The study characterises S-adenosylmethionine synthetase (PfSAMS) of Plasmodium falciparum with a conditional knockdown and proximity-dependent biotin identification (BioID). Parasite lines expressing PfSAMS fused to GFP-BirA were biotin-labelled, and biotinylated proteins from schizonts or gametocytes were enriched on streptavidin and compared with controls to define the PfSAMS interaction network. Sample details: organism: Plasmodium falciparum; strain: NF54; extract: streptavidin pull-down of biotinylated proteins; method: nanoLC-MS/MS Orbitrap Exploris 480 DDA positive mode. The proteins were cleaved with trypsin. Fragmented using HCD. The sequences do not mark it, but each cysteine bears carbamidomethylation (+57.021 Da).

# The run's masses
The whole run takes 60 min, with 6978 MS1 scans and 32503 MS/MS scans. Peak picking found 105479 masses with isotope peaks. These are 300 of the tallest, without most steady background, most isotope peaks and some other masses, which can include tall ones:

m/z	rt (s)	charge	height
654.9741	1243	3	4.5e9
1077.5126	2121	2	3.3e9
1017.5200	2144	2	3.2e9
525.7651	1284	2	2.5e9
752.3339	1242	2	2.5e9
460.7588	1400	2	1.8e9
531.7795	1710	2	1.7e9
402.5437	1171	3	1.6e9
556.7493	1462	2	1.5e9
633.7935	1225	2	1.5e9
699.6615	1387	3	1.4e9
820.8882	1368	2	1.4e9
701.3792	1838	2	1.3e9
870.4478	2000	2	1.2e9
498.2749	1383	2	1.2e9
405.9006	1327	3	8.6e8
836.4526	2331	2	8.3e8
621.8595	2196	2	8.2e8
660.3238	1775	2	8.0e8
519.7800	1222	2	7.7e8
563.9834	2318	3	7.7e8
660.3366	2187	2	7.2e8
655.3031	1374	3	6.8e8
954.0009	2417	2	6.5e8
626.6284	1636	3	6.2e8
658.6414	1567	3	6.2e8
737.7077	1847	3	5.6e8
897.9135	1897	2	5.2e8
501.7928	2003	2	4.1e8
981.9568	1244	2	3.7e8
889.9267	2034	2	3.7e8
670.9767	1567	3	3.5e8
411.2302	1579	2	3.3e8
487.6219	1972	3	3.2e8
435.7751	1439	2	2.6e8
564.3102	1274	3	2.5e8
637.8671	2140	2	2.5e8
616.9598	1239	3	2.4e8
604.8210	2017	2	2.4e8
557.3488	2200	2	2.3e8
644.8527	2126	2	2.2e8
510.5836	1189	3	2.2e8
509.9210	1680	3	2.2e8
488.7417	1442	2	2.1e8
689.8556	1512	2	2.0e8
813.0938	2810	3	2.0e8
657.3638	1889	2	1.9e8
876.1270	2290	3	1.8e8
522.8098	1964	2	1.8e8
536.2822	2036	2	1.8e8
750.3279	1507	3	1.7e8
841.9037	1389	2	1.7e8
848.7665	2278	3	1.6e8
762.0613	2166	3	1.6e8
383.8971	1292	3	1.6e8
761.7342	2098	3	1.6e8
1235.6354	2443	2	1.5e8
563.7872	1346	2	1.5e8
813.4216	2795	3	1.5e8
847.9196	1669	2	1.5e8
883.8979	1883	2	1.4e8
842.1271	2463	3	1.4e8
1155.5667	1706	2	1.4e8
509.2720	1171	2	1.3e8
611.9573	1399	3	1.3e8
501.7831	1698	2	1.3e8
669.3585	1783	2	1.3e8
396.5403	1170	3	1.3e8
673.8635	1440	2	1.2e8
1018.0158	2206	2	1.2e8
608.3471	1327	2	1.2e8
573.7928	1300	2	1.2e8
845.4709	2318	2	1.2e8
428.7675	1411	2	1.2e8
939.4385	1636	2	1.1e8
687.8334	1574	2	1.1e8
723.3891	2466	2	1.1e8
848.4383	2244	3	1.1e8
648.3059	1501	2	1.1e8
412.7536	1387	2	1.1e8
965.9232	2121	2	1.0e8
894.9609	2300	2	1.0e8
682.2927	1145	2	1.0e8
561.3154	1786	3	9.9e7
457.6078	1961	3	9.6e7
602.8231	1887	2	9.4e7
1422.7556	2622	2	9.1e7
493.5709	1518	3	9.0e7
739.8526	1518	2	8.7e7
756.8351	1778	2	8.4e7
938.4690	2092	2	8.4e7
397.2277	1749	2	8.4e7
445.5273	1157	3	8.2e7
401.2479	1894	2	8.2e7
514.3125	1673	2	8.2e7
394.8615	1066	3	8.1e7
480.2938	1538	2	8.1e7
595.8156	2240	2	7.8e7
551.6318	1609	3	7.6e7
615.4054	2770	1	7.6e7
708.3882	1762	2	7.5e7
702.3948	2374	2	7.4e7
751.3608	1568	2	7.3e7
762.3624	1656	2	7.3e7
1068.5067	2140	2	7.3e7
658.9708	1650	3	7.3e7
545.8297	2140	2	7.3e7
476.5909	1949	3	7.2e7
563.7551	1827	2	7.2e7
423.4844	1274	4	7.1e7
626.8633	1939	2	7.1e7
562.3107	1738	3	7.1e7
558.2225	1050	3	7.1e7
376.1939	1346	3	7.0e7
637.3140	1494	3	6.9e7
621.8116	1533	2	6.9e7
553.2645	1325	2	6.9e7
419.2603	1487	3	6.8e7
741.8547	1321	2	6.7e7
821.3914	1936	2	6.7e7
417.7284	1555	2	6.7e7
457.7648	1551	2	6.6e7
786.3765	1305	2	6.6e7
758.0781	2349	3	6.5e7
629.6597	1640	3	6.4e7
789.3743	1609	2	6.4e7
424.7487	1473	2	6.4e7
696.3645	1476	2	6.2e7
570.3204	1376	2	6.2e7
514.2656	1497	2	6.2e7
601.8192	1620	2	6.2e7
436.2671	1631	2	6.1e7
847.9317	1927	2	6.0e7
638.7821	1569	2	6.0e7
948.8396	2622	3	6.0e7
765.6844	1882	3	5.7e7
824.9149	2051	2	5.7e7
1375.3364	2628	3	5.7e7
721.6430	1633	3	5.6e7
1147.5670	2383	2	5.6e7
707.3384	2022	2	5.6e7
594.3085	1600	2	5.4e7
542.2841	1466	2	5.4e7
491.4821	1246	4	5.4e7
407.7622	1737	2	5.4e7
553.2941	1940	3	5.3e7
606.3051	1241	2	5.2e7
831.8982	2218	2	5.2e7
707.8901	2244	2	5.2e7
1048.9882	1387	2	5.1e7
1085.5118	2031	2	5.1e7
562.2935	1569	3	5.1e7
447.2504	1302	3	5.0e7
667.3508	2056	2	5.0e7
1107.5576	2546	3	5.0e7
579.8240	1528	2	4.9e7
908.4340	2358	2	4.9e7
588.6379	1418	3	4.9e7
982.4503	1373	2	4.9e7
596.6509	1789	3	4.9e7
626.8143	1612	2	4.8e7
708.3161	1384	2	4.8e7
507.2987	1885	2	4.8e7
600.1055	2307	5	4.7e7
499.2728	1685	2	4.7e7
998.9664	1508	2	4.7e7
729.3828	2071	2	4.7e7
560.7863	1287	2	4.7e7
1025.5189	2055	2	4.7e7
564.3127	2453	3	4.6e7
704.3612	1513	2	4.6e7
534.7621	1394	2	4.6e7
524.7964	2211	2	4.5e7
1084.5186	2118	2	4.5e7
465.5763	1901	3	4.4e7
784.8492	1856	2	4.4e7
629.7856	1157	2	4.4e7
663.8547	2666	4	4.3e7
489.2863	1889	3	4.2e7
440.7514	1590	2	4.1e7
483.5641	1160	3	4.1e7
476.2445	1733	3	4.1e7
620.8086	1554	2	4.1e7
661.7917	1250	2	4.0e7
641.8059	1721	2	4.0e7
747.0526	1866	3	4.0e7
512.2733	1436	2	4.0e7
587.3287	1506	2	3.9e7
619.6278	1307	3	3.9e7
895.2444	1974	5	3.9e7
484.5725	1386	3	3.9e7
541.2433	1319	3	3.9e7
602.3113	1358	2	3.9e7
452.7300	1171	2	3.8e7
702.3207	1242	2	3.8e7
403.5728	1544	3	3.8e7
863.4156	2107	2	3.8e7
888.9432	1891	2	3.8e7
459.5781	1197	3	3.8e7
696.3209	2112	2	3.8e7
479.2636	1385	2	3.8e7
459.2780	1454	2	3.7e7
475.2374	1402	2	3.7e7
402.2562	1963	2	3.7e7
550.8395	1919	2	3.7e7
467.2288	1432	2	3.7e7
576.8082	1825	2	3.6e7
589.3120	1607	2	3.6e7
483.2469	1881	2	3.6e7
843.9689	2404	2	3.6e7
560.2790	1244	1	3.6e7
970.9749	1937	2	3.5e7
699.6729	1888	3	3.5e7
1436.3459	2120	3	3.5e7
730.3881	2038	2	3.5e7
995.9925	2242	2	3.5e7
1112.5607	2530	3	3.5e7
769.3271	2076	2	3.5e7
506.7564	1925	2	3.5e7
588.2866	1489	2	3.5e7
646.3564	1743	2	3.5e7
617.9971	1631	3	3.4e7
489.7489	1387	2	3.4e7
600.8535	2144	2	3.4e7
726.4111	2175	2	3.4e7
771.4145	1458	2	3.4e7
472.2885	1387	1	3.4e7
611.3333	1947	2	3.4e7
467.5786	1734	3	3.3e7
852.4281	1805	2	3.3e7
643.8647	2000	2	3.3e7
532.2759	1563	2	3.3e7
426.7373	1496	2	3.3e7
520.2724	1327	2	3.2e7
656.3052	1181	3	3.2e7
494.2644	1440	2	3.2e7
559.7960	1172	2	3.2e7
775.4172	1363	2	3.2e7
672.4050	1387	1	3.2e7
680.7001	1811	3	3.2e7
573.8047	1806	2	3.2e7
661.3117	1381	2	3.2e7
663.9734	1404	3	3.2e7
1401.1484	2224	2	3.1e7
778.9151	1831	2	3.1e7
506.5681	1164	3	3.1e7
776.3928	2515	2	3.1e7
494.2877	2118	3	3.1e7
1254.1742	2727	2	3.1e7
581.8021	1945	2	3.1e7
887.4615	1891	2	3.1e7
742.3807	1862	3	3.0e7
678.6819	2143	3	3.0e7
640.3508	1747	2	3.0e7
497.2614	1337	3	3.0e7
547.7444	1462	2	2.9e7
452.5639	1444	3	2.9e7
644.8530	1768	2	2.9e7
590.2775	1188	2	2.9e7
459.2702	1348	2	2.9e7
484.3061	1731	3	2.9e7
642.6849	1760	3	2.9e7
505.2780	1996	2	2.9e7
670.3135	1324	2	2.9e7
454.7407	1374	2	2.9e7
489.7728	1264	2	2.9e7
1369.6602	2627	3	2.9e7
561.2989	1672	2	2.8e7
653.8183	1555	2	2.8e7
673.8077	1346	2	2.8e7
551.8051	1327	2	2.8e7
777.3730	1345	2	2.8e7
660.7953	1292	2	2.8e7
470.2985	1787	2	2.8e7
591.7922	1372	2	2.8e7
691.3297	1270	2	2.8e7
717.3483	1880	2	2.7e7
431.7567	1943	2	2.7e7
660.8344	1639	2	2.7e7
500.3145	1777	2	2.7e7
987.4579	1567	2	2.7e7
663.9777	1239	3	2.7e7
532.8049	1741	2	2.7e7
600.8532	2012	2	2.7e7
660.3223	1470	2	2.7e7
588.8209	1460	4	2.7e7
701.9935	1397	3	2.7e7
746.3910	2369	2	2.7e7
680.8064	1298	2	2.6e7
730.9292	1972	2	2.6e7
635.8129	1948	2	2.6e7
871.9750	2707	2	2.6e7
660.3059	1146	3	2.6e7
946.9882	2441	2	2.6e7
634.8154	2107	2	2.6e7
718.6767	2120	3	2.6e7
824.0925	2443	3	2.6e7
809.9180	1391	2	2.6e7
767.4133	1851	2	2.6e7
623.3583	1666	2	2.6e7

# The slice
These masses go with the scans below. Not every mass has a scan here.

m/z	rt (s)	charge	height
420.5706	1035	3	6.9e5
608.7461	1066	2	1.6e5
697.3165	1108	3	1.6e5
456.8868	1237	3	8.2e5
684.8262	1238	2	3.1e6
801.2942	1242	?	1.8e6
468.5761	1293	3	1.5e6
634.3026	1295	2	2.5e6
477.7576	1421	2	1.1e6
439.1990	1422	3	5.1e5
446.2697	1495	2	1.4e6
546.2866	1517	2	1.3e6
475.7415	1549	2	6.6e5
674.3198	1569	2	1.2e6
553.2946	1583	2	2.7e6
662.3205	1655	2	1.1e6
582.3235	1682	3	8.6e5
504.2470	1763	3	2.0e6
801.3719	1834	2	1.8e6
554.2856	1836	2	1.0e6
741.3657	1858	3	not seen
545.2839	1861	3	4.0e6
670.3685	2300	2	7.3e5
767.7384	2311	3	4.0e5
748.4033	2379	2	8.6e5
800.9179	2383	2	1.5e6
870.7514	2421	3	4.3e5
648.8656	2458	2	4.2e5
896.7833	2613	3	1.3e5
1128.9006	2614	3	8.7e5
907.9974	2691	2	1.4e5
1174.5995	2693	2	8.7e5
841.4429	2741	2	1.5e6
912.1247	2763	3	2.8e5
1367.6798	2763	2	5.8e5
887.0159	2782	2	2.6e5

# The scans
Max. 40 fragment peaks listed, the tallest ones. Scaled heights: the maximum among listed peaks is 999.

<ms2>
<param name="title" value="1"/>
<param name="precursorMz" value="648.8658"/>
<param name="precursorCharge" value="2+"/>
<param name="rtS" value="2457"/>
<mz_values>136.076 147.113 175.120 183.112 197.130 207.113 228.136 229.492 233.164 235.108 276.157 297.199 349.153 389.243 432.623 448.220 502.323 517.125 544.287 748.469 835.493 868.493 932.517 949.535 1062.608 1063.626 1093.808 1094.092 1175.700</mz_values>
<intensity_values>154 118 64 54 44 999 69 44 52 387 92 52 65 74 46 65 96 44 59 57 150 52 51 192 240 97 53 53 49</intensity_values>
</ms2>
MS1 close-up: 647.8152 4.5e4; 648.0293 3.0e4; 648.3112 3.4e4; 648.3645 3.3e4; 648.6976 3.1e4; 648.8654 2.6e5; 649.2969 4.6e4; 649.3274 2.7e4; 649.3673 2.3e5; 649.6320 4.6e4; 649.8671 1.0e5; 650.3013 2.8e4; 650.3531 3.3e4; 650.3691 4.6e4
Assignments: 147.113 y1 | 276.157 y2 | 389.243 y3 | 502.323 y4 | 748.469 y6 | 835.493 y7 | 949.535 y8 | 1062.608 y9 | 235.108 b2 | 932.517 y8-NH3 | 207.113 a2 | 228.136 LN internal | 349.153 NSF internal | 448.220 NSFV internal
Matches:
- SFLNSFVLLEK (confidence 0.99)

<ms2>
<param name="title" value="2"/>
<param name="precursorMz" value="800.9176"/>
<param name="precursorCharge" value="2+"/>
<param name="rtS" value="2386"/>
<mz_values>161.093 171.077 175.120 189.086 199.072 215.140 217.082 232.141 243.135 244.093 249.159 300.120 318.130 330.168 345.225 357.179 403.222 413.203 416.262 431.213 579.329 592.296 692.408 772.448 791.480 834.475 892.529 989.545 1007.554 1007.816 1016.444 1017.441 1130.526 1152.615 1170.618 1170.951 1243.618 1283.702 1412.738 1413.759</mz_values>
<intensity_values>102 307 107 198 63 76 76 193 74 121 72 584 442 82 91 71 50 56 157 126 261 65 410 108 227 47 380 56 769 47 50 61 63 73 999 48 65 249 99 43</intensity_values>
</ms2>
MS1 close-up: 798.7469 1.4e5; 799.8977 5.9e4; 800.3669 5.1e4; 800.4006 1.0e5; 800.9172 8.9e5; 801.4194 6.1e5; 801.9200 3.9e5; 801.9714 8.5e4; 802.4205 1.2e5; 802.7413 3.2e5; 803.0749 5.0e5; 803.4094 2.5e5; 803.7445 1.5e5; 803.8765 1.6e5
Assignments: 175.120 y1 | 232.141 y2 | 345.225 y3 | 416.262 y4 | 579.329 y5 | 692.408 y6 | 791.480 y7 | 892.529 y8 | 1007.554 y9 | 1170.618 y10 | 1283.702 y11 | 1412.738 y12 | 189.086 b2 | 318.130 b3 | 431.213 b4 | 989.545 y9-H2O | 1152.615 y10-H2O | 171.077 b2-H2O | 300.120 b3-H2O | 413.203 b4-H2O | 161.093 a2 | 403.222 a4 | 199.072 SE-H2O internal | 215.140 EL-CO internal | 217.082 SE internal | 243.135 EL internal | 330.168 SEL internal
Matches:
- TSELYDTVLYAIGR (confidence 0.99)

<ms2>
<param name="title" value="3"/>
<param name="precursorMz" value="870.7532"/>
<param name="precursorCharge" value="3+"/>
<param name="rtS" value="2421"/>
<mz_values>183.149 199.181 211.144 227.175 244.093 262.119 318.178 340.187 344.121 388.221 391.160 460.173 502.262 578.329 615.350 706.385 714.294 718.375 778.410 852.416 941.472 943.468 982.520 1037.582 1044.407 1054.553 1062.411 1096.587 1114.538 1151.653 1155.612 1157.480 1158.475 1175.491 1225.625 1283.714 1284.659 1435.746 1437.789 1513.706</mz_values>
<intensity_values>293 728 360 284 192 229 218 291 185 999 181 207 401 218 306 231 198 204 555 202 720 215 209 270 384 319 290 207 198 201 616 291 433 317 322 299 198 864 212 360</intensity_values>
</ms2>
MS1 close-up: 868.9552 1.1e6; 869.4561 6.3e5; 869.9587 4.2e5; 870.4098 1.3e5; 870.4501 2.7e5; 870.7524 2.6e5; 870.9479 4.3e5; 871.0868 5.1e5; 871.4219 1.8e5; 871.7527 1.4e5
Assignments: 318.178 y3 | 578.329 y5 | 706.385 y6 | 982.520 y8 | 1096.587 y9 | 1225.625 y10 | 1435.746 y12 | 718.375 y12²⁺ | 714.294 b6 | 1062.411 b9 | 1175.491 b10 | 852.416 y7-NH3 | 1044.407 b9-H2O | 1157.480 b10-H2O | 1158.475 b10-NH3 | 340.187 PLE internal
Matches:
- YGHNQNCTSIPLENLYQFLGNK (confidence 0.90)

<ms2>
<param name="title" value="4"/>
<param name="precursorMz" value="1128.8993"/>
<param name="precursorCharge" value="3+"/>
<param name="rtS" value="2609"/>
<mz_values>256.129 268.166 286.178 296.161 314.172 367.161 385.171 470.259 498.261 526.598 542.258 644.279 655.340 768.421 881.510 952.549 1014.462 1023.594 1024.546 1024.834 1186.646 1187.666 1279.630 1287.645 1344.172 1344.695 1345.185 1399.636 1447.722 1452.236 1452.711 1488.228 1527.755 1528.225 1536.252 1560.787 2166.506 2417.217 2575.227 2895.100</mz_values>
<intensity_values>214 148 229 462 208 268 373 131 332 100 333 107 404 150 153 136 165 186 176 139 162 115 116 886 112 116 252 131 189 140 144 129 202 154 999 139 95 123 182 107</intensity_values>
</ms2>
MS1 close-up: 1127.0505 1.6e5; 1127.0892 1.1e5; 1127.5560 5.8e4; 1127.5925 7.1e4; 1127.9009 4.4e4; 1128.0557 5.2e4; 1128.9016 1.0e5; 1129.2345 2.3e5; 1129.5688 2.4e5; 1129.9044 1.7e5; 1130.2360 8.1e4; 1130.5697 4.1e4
Assignments: 542.258 y4 | 655.340 y5 | 768.421 y6 | 881.510 y7 | 952.549 y8 | 1023.594 y9 | 1186.646 y10 | 1447.722 y12 | 1560.787 y13 | 1287.645 y21²⁺ | 1344.172 y22²⁺ | 1452.236 y24²⁺ | 1536.252 y26²⁺ | 314.172 b3 | 1527.755 y26-NH3²⁺ | 296.161 b3-H2O | 286.178 a3 | 256.129 PAS internal | 385.171 PASE internal
Matches:
- (ac)-ASIPASELPECEKQELLCTYAALILHEEK (confidence 0.90)

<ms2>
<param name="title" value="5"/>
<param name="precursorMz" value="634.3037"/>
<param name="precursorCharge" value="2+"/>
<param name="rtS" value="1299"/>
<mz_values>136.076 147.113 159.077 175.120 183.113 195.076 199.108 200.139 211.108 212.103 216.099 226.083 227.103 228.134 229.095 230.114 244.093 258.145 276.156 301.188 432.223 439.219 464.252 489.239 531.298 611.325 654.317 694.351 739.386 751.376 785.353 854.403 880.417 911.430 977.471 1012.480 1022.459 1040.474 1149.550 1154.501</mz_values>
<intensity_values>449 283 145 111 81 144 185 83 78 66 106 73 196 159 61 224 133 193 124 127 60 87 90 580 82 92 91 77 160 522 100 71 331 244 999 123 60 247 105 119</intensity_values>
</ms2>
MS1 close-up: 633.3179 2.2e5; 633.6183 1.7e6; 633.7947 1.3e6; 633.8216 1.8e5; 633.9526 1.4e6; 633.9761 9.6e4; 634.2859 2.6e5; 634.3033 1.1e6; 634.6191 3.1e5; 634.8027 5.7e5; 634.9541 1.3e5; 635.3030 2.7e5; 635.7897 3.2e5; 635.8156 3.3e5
Assignments: 147.113 y1 | 301.188 y3 | 464.252 y4 | 611.325 y5 | 739.386 y7 | 854.403 y8 | 911.430 y9 | 1040.474 y10 | 1154.501 y11 | 228.134 b2 | 1022.459 y10-H2O | 211.108 b2-NH3 | 200.139 a2 | 244.093 DGA internal | 136.076 imm Y
Matches:
- INEGDGAFYGPK (confidence 0.99)
Looks chimeric with: SAMPEGYVQER (2+, m/z 633.80): 159.077 b2 | 175.120 y1 | 432.223 y3 | 694.351 y5 | 751.376 y6 | 880.417 y7 | 977.471 y8

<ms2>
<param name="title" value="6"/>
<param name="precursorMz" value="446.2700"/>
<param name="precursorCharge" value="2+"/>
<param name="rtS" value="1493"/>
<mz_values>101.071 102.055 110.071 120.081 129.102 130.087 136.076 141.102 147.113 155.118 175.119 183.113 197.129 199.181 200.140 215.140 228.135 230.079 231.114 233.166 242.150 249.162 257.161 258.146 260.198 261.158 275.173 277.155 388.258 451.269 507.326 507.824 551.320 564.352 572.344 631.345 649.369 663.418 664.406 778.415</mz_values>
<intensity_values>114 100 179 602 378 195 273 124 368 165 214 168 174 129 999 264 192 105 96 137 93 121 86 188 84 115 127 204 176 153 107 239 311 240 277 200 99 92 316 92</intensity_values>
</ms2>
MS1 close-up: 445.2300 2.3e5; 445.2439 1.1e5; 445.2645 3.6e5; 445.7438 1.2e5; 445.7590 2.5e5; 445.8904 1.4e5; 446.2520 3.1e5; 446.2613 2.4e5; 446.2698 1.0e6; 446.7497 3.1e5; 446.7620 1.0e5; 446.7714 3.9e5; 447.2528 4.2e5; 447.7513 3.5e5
Assignments: 147.113 y1 | 275.173 y2 | 388.258 y3 | 551.320 y4 | 664.406 y5 | 228.135 b2 | 129.102 y1-H2O | 130.087 y1-NH3 | 257.161 y2-H2O | 258.146 y2-NH3 | 200.140 a2 | 101.071 imm Q | 136.076 imm Y
Matches:
- NIIYLQK (confidence 0.50)
- NLLYLQK (confidence 0.50)
These differ only by I and L, which have the same mass.

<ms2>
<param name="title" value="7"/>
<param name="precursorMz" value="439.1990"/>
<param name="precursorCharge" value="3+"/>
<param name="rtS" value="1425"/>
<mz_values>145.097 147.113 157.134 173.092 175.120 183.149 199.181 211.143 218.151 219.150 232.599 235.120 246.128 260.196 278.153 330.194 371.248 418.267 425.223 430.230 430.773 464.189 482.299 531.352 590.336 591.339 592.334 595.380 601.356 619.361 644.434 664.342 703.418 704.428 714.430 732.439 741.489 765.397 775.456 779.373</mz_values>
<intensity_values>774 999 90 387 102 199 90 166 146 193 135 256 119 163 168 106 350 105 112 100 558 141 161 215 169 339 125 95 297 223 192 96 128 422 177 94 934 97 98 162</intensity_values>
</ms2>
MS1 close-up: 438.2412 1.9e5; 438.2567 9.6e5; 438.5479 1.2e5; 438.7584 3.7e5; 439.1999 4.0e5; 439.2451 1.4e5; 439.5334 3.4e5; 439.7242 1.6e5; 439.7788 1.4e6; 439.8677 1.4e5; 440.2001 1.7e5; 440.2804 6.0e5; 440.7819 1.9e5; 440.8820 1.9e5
Assignments: 147.113 y1 | 278.153 y2 | 425.223 y3 | 464.189 b5 | 232.599 b5²⁺
Matches:
- PGHGDYTYFMK (confidence 0.65)
- other (confidence 0.35)

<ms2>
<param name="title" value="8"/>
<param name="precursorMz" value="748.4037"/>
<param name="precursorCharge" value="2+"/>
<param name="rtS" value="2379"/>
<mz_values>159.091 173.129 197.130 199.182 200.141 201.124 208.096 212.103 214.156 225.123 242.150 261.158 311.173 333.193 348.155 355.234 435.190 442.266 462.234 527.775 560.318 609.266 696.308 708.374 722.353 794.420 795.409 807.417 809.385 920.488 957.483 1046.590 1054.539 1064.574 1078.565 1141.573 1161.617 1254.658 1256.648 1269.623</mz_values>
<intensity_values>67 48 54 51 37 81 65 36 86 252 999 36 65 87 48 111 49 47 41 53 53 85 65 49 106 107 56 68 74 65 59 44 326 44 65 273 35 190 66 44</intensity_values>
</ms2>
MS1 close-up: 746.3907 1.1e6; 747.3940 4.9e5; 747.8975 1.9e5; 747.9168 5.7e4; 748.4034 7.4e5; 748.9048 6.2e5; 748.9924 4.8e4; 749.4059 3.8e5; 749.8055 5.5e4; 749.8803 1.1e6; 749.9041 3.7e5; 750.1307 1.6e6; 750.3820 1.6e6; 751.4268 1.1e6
Assignments: 333.193 y2 | 560.318 y4 | 794.420 y6 | 957.483 y7 | 1054.539 y8 | 527.775 y8²⁺ | 1141.573 y9 | 1254.658 y10 | 242.150 b2 | 355.234 b3 | 442.266 b4 | 225.123 b2-NH3 | 214.156 a2 | 173.129 IS-CO internal | 201.124 IS internal | 348.155 SPY internal | 435.190 SPYS internal | 462.234 SFNI internal | 609.266 PYSFN internal | 722.353 PYSFNI internal | 159.091 imm W
Matches:
- LQISPYSFNIWK (confidence 0.99)

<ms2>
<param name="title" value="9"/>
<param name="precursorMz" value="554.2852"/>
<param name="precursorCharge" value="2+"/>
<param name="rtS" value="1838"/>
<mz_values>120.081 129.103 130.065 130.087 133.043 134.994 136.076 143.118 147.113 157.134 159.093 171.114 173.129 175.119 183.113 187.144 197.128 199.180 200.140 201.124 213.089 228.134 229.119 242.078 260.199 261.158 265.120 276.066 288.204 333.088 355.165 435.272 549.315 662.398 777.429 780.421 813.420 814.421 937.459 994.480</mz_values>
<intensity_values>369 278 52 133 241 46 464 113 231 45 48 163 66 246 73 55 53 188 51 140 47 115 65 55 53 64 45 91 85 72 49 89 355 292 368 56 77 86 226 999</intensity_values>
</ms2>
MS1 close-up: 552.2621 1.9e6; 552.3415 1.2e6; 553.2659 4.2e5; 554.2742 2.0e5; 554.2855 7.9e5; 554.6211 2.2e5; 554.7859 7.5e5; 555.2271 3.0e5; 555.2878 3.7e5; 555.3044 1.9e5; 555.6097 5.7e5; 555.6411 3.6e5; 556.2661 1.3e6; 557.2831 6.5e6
Assignments: 175.119 y1 | 288.204 y2 | 435.272 y3 | 549.315 y4 | 662.398 y5 | 777.429 y6 | 937.459 y7 | 994.480 y8 | 171.114 b2 | 143.118 a2 | 200.140 IN-CO internal | 201.124 DI-CO internal | 228.134 IN internal | 229.119 DI internal | 261.158 FL internal | 276.066 CD internal | 333.088 GCD internal | 120.081 imm F | 133.043 imm C(cam)
Matches:
- IGCDINFLR (confidence 0.99)

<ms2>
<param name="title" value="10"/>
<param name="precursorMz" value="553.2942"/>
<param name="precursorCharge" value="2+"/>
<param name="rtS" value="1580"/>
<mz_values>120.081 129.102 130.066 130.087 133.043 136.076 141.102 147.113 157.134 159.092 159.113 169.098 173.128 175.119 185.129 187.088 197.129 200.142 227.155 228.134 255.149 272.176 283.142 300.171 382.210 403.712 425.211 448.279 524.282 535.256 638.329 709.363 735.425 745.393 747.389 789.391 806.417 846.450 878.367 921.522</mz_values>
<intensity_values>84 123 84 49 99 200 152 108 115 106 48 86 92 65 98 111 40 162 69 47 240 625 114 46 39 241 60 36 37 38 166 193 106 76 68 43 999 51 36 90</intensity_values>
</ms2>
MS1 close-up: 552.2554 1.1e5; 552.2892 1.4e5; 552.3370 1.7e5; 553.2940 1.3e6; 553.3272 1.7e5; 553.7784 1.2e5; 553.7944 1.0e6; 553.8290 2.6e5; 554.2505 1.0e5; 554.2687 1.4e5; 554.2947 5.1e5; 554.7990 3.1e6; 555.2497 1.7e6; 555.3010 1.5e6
Assignments: 175.119 y1 | 425.211 y3 | 524.282 y4 | 638.329 y5 | 709.363 y6 | 806.417 y7 | 403.712 y7²⁺ | 300.171 b2 | 789.391 y7-NH3 | 272.176 a2 | 141.102 PA-CO internal | 169.098 PA internal | 283.142 PAN internal | 382.210 PANV internal | 136.076 imm Y | 159.092 imm W
Matches:
- WIPANVSYR (confidence 0.99)

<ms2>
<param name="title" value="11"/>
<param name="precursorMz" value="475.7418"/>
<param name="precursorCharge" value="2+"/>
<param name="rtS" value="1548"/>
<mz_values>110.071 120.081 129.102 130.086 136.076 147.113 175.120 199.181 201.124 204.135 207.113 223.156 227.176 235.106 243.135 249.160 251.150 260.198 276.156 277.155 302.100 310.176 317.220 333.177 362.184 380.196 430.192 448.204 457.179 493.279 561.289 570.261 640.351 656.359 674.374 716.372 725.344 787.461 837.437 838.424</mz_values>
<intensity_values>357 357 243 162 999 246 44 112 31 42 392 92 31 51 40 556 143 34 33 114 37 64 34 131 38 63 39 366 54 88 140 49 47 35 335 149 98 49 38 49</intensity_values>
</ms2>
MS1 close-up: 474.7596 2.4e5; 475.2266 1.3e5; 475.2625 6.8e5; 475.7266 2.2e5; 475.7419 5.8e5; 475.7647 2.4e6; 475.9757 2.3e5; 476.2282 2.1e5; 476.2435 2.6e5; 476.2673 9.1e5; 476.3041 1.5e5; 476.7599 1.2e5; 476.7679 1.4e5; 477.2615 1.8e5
Assignments: 147.113 y1 | 260.198 y2 | 716.372 y6 | 235.106 b2 | 129.102 y1-H2O | 130.086 y1-NH3 | 207.113 a2 | 110.071 imm H | 120.081 imm F
Matches:
- SFGDFHLK (confidence 0.85)
- other (confidence 0.15)

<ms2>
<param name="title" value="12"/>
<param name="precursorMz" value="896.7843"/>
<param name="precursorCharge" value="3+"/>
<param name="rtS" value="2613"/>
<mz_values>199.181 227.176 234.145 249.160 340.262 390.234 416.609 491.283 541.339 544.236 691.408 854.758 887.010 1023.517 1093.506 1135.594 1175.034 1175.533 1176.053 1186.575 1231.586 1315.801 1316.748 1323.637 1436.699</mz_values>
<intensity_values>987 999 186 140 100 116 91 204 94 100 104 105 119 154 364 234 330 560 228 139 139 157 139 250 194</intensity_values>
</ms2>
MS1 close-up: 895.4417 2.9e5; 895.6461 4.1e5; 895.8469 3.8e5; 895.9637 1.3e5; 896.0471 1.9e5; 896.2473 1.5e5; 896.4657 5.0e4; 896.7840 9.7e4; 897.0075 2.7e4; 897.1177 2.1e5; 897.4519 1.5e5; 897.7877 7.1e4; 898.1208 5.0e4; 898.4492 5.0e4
Assignments: 234.145 y2 | 390.234 y4 | 491.283 y5 | 691.408 y7 | 1023.517 y10 | 1186.575 y11 | 1323.637 y12 | 1093.506 y19²⁺ | 1175.034 y20²⁺ | 1231.586 y21²⁺ | 227.176 b2 | 340.262 b3 | 199.181 a2 | 1175.533 y20²⁺ M+1
Matches:
- ILIYDNYDEIIHYMSNSITGVSK (confidence 0.99)

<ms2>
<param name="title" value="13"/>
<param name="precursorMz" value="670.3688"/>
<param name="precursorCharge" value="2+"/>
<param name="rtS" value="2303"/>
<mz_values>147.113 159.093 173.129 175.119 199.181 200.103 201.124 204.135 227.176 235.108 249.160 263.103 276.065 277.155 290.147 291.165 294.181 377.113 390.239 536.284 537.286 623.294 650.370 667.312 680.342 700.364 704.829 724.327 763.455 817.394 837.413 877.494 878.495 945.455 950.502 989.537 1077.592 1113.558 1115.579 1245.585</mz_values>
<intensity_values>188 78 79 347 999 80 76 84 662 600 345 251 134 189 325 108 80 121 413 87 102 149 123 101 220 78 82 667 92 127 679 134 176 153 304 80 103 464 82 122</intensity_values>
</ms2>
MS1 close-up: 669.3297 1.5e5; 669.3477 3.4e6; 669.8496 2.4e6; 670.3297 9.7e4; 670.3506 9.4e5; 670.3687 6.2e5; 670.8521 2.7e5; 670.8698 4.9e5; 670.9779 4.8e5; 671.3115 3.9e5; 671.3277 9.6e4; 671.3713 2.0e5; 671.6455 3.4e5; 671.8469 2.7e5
Assignments: 175.119 y1 | 290.147 y2 | 667.312 y5 | 724.327 y6 | 837.413 y7 | 950.502 y8 | 1113.558 y9 | 227.176 b2 | 390.239 b3 | 199.181 a2 | 249.160 LY-CO internal | 277.155 LY internal
Matches:
- ILYILGYVDDR (confidence 0.99)

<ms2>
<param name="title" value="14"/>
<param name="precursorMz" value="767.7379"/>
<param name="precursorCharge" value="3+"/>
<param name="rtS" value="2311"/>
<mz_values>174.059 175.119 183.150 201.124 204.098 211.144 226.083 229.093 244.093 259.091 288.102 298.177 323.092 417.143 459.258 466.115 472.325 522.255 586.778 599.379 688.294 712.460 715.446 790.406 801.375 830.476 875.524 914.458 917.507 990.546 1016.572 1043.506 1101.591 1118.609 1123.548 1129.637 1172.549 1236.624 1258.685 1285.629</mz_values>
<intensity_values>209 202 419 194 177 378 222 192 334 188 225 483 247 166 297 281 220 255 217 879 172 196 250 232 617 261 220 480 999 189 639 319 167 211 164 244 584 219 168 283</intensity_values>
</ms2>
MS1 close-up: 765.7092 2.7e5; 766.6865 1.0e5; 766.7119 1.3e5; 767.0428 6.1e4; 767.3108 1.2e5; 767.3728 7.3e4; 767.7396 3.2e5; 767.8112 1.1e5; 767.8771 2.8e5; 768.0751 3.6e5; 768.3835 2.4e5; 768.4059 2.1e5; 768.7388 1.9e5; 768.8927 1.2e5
Assignments: 175.119 y1 | 472.325 y4 | 715.446 y6 | 830.476 y7 | 917.507 y8 | 459.258 y8²⁺ | 1016.572 y9 | 1258.685 y11 | 688.294 b6 | 801.375 b7 | 914.458 b8 | 1043.506 b9 | 522.255 b9²⁺ | 1172.549 b10 | 586.778 b10²⁺ | 1285.629 b11 | 201.124 SL internal | 259.091 EE internal
Matches:
- EREADSLIEELVSDKDAIIR (confidence 0.99)

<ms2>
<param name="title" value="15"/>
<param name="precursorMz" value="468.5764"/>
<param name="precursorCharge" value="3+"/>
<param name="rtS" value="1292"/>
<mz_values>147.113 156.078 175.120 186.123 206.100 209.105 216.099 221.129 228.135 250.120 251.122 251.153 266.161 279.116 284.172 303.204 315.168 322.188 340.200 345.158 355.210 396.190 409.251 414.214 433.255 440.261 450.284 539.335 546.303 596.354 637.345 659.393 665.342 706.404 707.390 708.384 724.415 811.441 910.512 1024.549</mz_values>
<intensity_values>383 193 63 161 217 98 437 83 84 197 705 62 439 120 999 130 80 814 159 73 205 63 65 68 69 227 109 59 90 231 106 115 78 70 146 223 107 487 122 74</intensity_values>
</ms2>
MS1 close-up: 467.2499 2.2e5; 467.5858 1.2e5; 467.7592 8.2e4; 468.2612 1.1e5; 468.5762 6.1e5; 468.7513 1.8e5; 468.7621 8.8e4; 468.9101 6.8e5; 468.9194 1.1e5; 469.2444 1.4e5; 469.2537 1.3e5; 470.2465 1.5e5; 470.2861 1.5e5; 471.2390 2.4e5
Assignments: 147.113 y1 | 303.204 y3 | 440.261 y4 | 539.335 y5 | 596.354 y6 | 724.415 y7 | 811.441 y8 | 910.512 y9 | 1024.549 y10 | 279.116 b2 | 707.390 y7-NH3 | 251.122 a2 | 315.168 TNV internal
Matches:
- MFTNVSQGVHGVK (confidence 0.99)

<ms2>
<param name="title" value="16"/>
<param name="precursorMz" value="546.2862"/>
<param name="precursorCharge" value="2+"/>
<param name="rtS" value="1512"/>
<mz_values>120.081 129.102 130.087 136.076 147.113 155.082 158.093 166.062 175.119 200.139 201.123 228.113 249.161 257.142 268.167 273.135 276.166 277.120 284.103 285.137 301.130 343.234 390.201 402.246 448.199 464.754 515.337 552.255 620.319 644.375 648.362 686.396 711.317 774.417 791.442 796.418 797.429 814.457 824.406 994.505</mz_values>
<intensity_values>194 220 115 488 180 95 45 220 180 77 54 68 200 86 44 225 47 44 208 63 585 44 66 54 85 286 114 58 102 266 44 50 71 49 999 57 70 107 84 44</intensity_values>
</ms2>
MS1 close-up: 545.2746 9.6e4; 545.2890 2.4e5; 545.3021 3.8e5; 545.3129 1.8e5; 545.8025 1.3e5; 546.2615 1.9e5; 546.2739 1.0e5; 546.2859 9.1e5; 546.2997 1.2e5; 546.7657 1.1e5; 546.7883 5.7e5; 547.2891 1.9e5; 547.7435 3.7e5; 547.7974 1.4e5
Assignments: 175.119 y1 | 402.246 y3 | 644.375 y5 | 791.442 y6 | 464.754 y7²⁺ | 301.130 b2 | 448.199 b3 | 158.093 y1-NH3 | 774.417 y6-NH3 | 273.135 a2 | 257.142 HF-CO internal | 277.120 FE internal | 285.137 HF internal | 390.201 FEI internal | 120.081 imm F | 136.076 imm Y
Matches:
- YHFEIINR (confidence 0.99)

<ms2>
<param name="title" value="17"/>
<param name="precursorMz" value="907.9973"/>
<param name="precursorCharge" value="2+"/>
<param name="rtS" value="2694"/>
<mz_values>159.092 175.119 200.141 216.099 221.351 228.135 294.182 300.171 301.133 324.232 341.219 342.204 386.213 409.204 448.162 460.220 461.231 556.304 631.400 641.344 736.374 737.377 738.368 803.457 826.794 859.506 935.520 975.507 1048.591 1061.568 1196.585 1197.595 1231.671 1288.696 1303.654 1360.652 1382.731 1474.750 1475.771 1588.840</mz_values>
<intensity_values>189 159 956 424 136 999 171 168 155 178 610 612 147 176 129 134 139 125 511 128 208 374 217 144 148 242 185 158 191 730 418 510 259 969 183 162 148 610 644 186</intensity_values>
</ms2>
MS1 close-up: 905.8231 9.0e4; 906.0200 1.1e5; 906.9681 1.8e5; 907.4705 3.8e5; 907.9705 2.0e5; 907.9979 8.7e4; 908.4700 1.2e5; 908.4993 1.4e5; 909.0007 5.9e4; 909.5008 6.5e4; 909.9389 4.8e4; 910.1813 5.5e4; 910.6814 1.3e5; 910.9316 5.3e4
Assignments: 175.119 y1 | 631.400 y5 | 859.506 y7 | 1061.568 y9 | 1231.671 y11 | 1288.696 y12 | 228.135 b2 | 341.219 b3 | 641.344 b6 | 200.141 a2 | 300.171 LW internal | 301.133 WGG internal | 159.092 imm W
Matches:
- NILWGGISDEVPFIVR (confidence 0.99)

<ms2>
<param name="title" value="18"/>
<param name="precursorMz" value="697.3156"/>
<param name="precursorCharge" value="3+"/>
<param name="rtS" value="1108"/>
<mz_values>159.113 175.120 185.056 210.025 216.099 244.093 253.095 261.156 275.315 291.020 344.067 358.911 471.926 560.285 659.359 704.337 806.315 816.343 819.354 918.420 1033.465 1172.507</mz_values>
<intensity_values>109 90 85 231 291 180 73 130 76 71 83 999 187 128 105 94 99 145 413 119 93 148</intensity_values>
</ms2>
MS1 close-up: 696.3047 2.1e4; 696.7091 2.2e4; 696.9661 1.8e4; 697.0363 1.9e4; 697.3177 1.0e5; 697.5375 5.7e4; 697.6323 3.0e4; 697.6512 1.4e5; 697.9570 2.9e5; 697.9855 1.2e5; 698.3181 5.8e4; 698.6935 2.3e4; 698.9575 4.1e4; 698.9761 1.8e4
Assignments: 261.156 y2 | 704.337 y6 | 819.354 y7 | 918.420 y8 | 1033.465 y9 | 244.093 b2 | 1172.507 b10 | 216.099 a2
Matches:
- NEIDKLDNDDVDNNNTNK (confidence 0.90)

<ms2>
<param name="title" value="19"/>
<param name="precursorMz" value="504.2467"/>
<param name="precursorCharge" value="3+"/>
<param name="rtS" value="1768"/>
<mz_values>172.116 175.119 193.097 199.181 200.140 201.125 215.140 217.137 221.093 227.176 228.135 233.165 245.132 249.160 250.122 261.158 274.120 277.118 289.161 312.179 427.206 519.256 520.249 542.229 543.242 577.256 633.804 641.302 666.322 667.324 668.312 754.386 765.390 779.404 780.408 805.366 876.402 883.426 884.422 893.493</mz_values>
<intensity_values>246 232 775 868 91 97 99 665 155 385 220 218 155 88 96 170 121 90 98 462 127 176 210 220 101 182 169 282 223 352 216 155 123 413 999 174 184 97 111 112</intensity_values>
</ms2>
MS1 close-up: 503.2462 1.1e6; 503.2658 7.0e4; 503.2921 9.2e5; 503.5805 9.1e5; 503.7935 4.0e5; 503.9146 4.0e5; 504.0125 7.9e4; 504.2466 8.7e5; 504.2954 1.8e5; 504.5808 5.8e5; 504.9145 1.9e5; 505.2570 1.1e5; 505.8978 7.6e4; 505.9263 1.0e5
Assignments: 668.312 y5 | 805.366 y6 | 876.402 y7 | 577.256 y9²⁺ | 633.804 y10²⁺ | 245.132 b2 | 519.256 y4-H2O | 520.249 y4-NH3 | 543.242 b9-H2O²⁺ | 217.137 a2
Matches:
- MLLNYAHMENFK (confidence 0.90)

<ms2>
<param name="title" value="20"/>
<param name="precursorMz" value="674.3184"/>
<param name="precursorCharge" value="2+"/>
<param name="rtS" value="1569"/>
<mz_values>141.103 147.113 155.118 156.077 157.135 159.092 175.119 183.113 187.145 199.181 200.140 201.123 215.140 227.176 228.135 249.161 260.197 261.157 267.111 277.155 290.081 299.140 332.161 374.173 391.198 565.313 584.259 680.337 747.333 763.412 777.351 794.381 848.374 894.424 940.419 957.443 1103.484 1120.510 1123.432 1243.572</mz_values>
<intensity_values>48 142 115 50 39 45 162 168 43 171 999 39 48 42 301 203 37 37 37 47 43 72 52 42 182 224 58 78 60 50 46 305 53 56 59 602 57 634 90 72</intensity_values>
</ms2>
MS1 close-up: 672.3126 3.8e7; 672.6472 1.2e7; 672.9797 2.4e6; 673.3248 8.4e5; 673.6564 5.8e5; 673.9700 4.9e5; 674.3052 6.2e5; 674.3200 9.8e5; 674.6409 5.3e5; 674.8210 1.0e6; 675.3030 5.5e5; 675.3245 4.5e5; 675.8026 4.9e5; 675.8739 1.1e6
Assignments: 175.119 y1 | 565.313 y4 | 680.337 y5 | 794.381 y6 | 957.443 y7 | 1120.510 y8 | 228.135 b2 | 391.198 b3 | 332.161 y5-NH3²⁺ | 777.351 y6-NH3 | 940.419 y7-NH3 | 1103.484 y8-NH3 | 374.173 b3-NH3 | 200.140 a2 | 249.161 LY-CO internal | 277.155 LY internal
Matches:
- NLYYNDNYLR (confidence 0.90)

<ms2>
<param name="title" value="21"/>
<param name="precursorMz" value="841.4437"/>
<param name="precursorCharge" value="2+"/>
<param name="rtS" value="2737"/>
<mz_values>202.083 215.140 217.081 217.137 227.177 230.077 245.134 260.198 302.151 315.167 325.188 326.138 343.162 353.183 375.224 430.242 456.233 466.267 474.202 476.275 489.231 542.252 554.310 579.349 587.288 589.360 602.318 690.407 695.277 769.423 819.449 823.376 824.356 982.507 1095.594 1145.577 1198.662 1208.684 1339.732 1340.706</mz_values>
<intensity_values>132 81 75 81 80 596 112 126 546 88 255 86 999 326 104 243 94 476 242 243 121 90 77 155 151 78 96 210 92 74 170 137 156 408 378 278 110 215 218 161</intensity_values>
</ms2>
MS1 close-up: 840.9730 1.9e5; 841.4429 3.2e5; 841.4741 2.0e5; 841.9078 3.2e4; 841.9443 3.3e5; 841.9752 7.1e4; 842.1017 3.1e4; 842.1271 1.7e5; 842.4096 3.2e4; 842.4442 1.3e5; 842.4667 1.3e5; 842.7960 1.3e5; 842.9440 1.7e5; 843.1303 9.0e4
Assignments: 260.198 y2 | 375.224 y3 | 476.275 y4 | 589.360 y5 | 690.407 y6 | 819.449 y7 | 982.507 y8 | 1095.594 y9 | 1208.684 y10 | 1339.732 y11 | 230.077 b2 | 343.162 b3 | 474.202 b4 | 587.288 b5 | 326.138 b3-NH3 | 202.083 a2 | 315.167 a3 | 215.140 TI internal | 217.081 TD internal | 217.137 IM-CO internal | 227.177 LL internal | 245.134 IM internal
Matches:
- NDIMLLYETITDIK (confidence 0.99)

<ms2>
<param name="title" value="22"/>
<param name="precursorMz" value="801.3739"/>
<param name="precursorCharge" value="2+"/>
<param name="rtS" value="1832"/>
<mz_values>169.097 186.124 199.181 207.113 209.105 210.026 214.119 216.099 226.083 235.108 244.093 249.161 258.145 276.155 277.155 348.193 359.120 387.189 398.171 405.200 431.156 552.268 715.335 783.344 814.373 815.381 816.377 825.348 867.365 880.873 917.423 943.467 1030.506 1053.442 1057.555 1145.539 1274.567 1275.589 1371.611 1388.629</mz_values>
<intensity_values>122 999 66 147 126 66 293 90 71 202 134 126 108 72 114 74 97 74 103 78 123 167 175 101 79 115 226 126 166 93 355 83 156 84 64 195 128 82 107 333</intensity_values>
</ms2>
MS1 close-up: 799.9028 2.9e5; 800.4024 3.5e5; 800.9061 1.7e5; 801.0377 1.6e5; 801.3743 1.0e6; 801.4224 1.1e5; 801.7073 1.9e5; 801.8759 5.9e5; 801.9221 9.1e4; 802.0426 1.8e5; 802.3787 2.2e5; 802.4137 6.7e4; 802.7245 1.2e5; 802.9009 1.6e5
Assignments: 276.155 y2 | 405.200 y3 | 552.268 y4 | 715.335 y5 | 816.377 y6 | 917.423 y7 | 1030.506 y8 | 1145.539 y9 | 1274.567 y10 | 1388.629 y11 | 214.119 b2 | 258.145 y2-H2O | 387.189 y3-H2O | 1371.611 y11-NH3 | 186.124 a2 | 216.099 NE-CO internal | 226.083 NE-H2O internal | 244.093 NE internal | 359.120 NED internal
Matches:
- NVNEDITTYFEEK (confidence 0.99)

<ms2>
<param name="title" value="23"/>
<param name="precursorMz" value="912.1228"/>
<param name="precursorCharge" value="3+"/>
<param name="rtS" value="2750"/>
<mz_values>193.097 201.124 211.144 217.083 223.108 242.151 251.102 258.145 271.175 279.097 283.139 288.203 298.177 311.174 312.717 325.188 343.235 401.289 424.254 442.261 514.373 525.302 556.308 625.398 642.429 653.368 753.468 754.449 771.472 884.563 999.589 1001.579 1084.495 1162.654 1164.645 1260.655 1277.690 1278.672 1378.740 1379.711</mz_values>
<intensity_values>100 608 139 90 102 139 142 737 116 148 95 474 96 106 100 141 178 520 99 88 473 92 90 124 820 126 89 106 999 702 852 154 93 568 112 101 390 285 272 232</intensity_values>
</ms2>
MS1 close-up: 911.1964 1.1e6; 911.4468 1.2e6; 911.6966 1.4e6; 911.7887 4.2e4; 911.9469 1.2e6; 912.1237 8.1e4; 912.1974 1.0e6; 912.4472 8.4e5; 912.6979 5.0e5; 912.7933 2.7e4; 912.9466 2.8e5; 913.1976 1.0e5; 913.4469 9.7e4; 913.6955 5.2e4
Assignments: 288.203 y2 | 401.289 y3 | 514.373 y4 | 642.429 y5 | 771.472 y6 | 884.563 y7 | 999.589 y8 | 1162.654 y9 | 1277.690 y10 | 1378.740 y11 | 271.175 y2-NH3 | 625.398 y5-NH3 | 753.468 y6-H2O | 754.449 y6-NH3 | 1260.655 y10-NH3 | 201.124 TV internal | 217.083 TD internal | 223.108 SY-CO internal | 242.151 QI internal | 251.102 SY internal | 258.145 GTV internal | 279.097 DY internal
Matches:
- LNVNSYGTVSTGYTDYDLEQIILR (confidence 0.90)

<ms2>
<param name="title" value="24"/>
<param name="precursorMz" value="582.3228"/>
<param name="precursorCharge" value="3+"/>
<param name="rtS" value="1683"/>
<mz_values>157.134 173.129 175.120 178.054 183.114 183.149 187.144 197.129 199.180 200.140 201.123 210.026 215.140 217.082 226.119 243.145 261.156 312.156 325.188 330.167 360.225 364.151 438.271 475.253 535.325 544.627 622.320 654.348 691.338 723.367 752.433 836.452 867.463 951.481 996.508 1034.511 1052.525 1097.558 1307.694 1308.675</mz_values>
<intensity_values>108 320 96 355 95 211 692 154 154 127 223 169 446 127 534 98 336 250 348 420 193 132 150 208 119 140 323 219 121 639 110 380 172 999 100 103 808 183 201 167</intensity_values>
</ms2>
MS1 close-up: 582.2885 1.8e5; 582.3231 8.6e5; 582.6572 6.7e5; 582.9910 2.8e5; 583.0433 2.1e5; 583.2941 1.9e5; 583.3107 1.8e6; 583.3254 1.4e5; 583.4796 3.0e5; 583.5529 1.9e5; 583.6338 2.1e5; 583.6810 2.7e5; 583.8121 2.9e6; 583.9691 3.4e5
Assignments: 752.433 y6 | 867.463 y7 | 996.508 y8 | 1097.558 y9 | 1307.694 y11 | 654.348 y11²⁺ | 544.627 y14³⁺ | 438.271 b4 | 535.325 b5 | 183.149 a2
Matches:
- IPQVPITEDSYLNKK (confidence 0.90)

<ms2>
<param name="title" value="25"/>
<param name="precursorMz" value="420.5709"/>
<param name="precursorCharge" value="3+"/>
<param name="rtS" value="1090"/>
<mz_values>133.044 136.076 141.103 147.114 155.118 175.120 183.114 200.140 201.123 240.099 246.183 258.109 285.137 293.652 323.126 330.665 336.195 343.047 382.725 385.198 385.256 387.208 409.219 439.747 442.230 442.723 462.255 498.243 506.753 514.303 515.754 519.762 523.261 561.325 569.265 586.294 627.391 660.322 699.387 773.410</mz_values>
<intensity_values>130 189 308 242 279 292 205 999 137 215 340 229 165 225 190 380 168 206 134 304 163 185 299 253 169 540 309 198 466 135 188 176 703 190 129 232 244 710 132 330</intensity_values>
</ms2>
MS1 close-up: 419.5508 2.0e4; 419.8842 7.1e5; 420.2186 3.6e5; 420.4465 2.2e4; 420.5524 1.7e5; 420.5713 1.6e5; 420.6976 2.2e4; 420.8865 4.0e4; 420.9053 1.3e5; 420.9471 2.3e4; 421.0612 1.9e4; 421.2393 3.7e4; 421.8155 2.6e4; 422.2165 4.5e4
Assignments: 147.114 y1 | 246.183 y2 | 462.255 y4 | 561.325 y5 | 586.294 b5 | 293.652 b5²⁺ | 699.387 b6 | 569.265 b5-NH3 | 285.137 b5-NH3²⁺
Matches:
- KRGEDIVSEVK (confidence 0.99)
Looks chimeric with: NIEQIHNYAR (3+, m/z 419.88): 175.120 y1 | 409.219 y3 | 523.261 y4 | 660.322 y5 | 773.410 y6

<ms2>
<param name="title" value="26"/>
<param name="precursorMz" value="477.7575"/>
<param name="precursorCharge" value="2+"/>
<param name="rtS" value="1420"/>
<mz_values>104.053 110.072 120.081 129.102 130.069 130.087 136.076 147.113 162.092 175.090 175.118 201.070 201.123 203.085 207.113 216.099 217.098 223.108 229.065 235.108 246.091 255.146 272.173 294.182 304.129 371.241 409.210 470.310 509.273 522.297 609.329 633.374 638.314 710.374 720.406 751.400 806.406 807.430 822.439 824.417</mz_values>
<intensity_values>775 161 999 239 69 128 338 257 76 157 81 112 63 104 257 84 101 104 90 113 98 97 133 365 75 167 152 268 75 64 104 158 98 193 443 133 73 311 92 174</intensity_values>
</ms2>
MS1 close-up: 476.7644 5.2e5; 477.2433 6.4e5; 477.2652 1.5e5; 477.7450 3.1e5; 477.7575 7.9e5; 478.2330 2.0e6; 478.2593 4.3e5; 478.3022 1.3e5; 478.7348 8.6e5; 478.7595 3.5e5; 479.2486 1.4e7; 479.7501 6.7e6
Assignments: 175.118 y1 | 272.173 y2 | 371.241 y3 | 470.310 y4 | 633.374 y5 | 720.406 y6 | 807.430 y7 | 235.108 b2 | 255.146 y2-NH3 | 217.098 b2-H2O | 304.129 b3-H2O | 207.113 a2 | 120.081 imm F | 136.076 imm Y
Matches:
- FSSYVVPR (confidence 0.99)
Looks chimeric with: MNTSIDFK (2+, m/z 478.23): 147.113 y1 | 246.091 b2 | 294.182 y2 | 409.210 y3 | 522.297 y4 | 609.329 y5 | 710.374 y6 | 824.417 y7

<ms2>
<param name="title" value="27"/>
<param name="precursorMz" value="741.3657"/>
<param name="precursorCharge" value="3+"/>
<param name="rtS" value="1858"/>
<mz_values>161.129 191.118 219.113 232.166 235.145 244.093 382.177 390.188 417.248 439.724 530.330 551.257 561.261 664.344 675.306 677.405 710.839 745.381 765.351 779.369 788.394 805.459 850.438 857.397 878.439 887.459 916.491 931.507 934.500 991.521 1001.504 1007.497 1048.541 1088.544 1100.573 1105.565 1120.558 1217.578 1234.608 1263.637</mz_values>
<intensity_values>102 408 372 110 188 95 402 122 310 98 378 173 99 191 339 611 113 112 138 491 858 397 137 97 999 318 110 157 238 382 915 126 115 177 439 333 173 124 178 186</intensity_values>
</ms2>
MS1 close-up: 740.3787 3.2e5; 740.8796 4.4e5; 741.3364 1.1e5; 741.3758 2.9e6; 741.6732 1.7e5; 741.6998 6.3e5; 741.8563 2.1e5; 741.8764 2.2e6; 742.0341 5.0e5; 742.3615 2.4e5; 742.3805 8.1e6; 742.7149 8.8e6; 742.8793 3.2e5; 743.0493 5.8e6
Assignments: 745.381 y6 | 1007.497 y8 | 857.397 b7 | 551.257 b9²⁺ | 1234.608 y10-H2O
Matches:
- LQNKEDEIMNYVNEIQNK (confidence 0.60)
- other (confidence 0.40)
Looks chimeric with: AFYVNVLNEEQR (2+, m/z 741.37): 219.113 b2 | 382.177 b3 | 561.261 y4 | 675.306 y5 | 788.394 y6 | 887.459 y7 | 1001.504 y8 | 1100.573 y9 | 1263.637 y10

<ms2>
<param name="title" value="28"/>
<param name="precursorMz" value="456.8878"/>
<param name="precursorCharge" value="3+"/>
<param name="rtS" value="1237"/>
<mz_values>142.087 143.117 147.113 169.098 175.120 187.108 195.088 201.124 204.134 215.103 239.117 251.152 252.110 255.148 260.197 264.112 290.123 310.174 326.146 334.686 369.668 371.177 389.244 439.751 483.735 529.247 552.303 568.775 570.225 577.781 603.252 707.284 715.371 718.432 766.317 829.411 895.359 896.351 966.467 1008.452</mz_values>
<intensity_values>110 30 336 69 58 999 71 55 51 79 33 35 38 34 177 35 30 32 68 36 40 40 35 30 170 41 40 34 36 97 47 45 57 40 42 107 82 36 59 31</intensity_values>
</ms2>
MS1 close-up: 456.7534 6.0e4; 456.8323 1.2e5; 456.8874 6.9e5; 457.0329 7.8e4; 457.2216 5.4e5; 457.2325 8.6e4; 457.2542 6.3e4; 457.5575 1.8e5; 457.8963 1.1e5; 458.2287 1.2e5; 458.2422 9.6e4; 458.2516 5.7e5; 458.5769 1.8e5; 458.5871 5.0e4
Assignments: 147.113 y1 | 260.197 y2 | 389.244 y3 | 552.303 y4 | 715.371 y5 | 829.411 y6 | 966.467 y7 | 483.735 y7²⁺ | 577.781 y9²⁺ | 215.103 b2 | 568.775 y9-H2O²⁺ | 603.252 b10-NH3²⁺ | 187.108 a2 | 252.110 HN internal | 326.146 STH internal
Matches:
- DVSTHNYYEIK (confidence 0.99)

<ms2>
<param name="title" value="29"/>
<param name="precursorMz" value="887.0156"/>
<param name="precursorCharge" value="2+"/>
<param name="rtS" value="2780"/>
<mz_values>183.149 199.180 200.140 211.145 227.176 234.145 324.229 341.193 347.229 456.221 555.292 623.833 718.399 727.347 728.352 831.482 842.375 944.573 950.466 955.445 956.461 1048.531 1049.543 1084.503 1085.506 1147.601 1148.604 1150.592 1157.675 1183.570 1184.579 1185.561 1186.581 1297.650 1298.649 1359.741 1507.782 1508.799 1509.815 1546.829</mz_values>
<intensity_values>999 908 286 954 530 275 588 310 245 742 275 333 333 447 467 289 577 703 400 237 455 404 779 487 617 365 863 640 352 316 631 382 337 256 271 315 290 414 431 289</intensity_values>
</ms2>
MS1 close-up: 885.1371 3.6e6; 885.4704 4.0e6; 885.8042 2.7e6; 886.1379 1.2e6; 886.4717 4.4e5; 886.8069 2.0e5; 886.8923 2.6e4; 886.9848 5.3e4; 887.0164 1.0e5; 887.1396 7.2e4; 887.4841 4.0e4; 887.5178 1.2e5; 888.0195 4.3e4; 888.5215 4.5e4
Assignments: 234.145 y2 | 347.229 y3 | 718.399 y6 | 831.482 y7 | 944.573 y8 | 1157.675 y10 | 227.176 b2 | 199.180 a2 | 456.221 NQNV internal
Matches:
- LIFNQNVLIEEILSK (confidence 0.99)

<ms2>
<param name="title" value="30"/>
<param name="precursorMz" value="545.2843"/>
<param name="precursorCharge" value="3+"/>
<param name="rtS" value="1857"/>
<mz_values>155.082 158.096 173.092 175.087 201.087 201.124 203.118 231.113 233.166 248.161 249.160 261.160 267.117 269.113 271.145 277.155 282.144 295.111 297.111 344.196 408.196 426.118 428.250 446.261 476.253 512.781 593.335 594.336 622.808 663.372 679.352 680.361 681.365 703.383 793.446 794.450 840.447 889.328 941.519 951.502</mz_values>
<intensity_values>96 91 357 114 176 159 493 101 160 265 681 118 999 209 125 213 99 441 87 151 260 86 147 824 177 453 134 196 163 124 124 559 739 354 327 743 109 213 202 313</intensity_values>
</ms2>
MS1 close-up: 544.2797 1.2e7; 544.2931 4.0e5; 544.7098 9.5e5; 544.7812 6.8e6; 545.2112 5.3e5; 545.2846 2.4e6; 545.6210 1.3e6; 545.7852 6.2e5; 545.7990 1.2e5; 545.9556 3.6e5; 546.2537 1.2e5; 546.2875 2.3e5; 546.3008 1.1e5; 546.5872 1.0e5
Assignments: 703.383 y6 | 840.447 y7 | 622.808 y10²⁺ | 679.352 y11²⁺ | 277.155 b2 | 249.160 a2
Matches:
- LYIFEQHPCVSLK (confidence 0.90)
Looks chimeric with: M(ox)FLSFPTTK (2+, m/z 544.28): 248.161 y2 | 295.111 b2 | 408.196 b3 | 446.261 y4 | 593.335 y5 | 680.361 y6 | 793.446 y7

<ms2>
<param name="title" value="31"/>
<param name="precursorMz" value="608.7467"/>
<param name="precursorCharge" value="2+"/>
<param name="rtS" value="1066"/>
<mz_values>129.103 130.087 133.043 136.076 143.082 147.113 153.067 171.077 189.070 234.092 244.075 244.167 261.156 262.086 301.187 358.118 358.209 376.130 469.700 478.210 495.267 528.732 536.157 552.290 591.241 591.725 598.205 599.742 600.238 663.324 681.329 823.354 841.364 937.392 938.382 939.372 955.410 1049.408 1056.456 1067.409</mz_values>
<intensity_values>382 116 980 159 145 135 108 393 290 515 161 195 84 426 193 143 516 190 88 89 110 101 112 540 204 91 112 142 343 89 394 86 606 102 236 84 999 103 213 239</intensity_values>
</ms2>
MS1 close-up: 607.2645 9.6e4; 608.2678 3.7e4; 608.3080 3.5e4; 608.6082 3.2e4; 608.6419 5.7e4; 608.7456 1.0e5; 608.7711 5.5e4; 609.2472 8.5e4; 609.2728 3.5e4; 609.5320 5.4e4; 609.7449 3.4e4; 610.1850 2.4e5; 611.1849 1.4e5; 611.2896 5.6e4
Assignments: 147.113 y1 | 244.167 y2 | 301.187 y3 | 358.209 y4 | 495.267 y5 | 552.290 y6 | 681.329 y7 | 841.364 y8 | 955.410 y9 | 478.210 y9²⁺ | 1056.456 y10 | 528.732 y10²⁺ | 262.086 b2 | 376.130 b3 | 536.157 b4 | 129.103 y1-H2O | 130.087 y1-NH3 | 663.324 y7-H2O | 823.354 y8-H2O | 937.392 y9-H2O | 938.382 y9-NH3 | 244.075 b2-H2O | 358.118 b3-H2O | 133.043 a1 | 234.092 a2 | 599.742 p-H2O²⁺ | 600.238 p-NH3²⁺
Matches:
- CTNCEGHGGPK (confidence 0.99)

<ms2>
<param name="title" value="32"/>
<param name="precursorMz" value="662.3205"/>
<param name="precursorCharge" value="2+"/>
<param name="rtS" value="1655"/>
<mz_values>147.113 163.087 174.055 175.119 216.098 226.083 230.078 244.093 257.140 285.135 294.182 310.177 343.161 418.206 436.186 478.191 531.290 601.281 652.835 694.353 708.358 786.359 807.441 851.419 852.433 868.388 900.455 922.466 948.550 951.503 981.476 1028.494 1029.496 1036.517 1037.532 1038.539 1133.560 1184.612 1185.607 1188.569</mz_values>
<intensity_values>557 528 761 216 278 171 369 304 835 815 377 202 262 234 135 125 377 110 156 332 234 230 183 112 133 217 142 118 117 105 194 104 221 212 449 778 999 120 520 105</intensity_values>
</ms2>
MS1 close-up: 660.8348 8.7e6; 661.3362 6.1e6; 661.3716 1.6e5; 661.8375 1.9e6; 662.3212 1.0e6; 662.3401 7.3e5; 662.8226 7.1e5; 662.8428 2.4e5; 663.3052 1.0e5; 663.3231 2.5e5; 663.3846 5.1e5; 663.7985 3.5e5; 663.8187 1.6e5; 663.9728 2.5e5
Assignments: 147.113 y1 | 708.358 y6 | 868.388 y7 | 981.476 y8 | 230.078 b2 | 343.161 b3
Matches:
- NDIICPDTFTK (confidence 0.80)
- other (confidence 0.20)

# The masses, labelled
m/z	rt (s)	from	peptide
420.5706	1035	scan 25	KRGEDIVSEVK
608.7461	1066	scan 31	CTNCEGHGGPK
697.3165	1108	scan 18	NEIDKLDNDDVDNNNTNK
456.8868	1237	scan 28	DVSTHNYYEIK
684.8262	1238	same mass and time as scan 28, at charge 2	DVSTHNYYEIK
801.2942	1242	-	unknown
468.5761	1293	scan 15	MFTNVSQGVHGVK
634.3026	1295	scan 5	INEGDGAFYGPK
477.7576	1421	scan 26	FSSYVVPR
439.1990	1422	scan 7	PGHGDYTYFMK (uncertain)
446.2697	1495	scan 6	NIIYLQK (I or L uncertain)
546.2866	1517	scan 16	YHFEIINR
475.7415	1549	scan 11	SFGDFHLK
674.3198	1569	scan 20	NLYYNDNYLR
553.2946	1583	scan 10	WIPANVSYR
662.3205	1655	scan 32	NDIICPDTFTK (uncertain)
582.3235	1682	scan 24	IPQVPITEDSYLNKK
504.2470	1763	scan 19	MLLNYAHMENFK
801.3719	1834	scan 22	NVNEDITTYFEEK
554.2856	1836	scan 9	IGCDINFLR
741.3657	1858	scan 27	LQNKEDEIMNYVNEIQNK (uncertain)
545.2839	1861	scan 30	LYIFEQHPCVSLK
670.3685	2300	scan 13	ILYILGYVDDR
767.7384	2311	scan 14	EREADSLIEELVSDKDAIIR
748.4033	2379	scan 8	LQISPYSFNIWK
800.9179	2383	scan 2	TSELYDTVLYAIGR
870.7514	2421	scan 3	YGHNQNCTSIPLENLYQFLGNK
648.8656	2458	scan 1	SFLNSFVLLEK
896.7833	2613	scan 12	ILIYDNYDEIIHYMSNSITGVSK
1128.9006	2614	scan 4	(ac)-ASIPASELPECEKQELLCTYAALILHEEK
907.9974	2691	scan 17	NILWGGISDEVPFIVR
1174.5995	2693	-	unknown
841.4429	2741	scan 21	NDIMLLYETITDIK
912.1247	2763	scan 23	LNVNSYGTVSTGYTDYDLEQIILR
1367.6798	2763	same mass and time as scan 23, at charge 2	LNVNSYGTVSTGYTDYDLEQIILR
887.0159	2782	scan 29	LIFNQNVLIEEILSK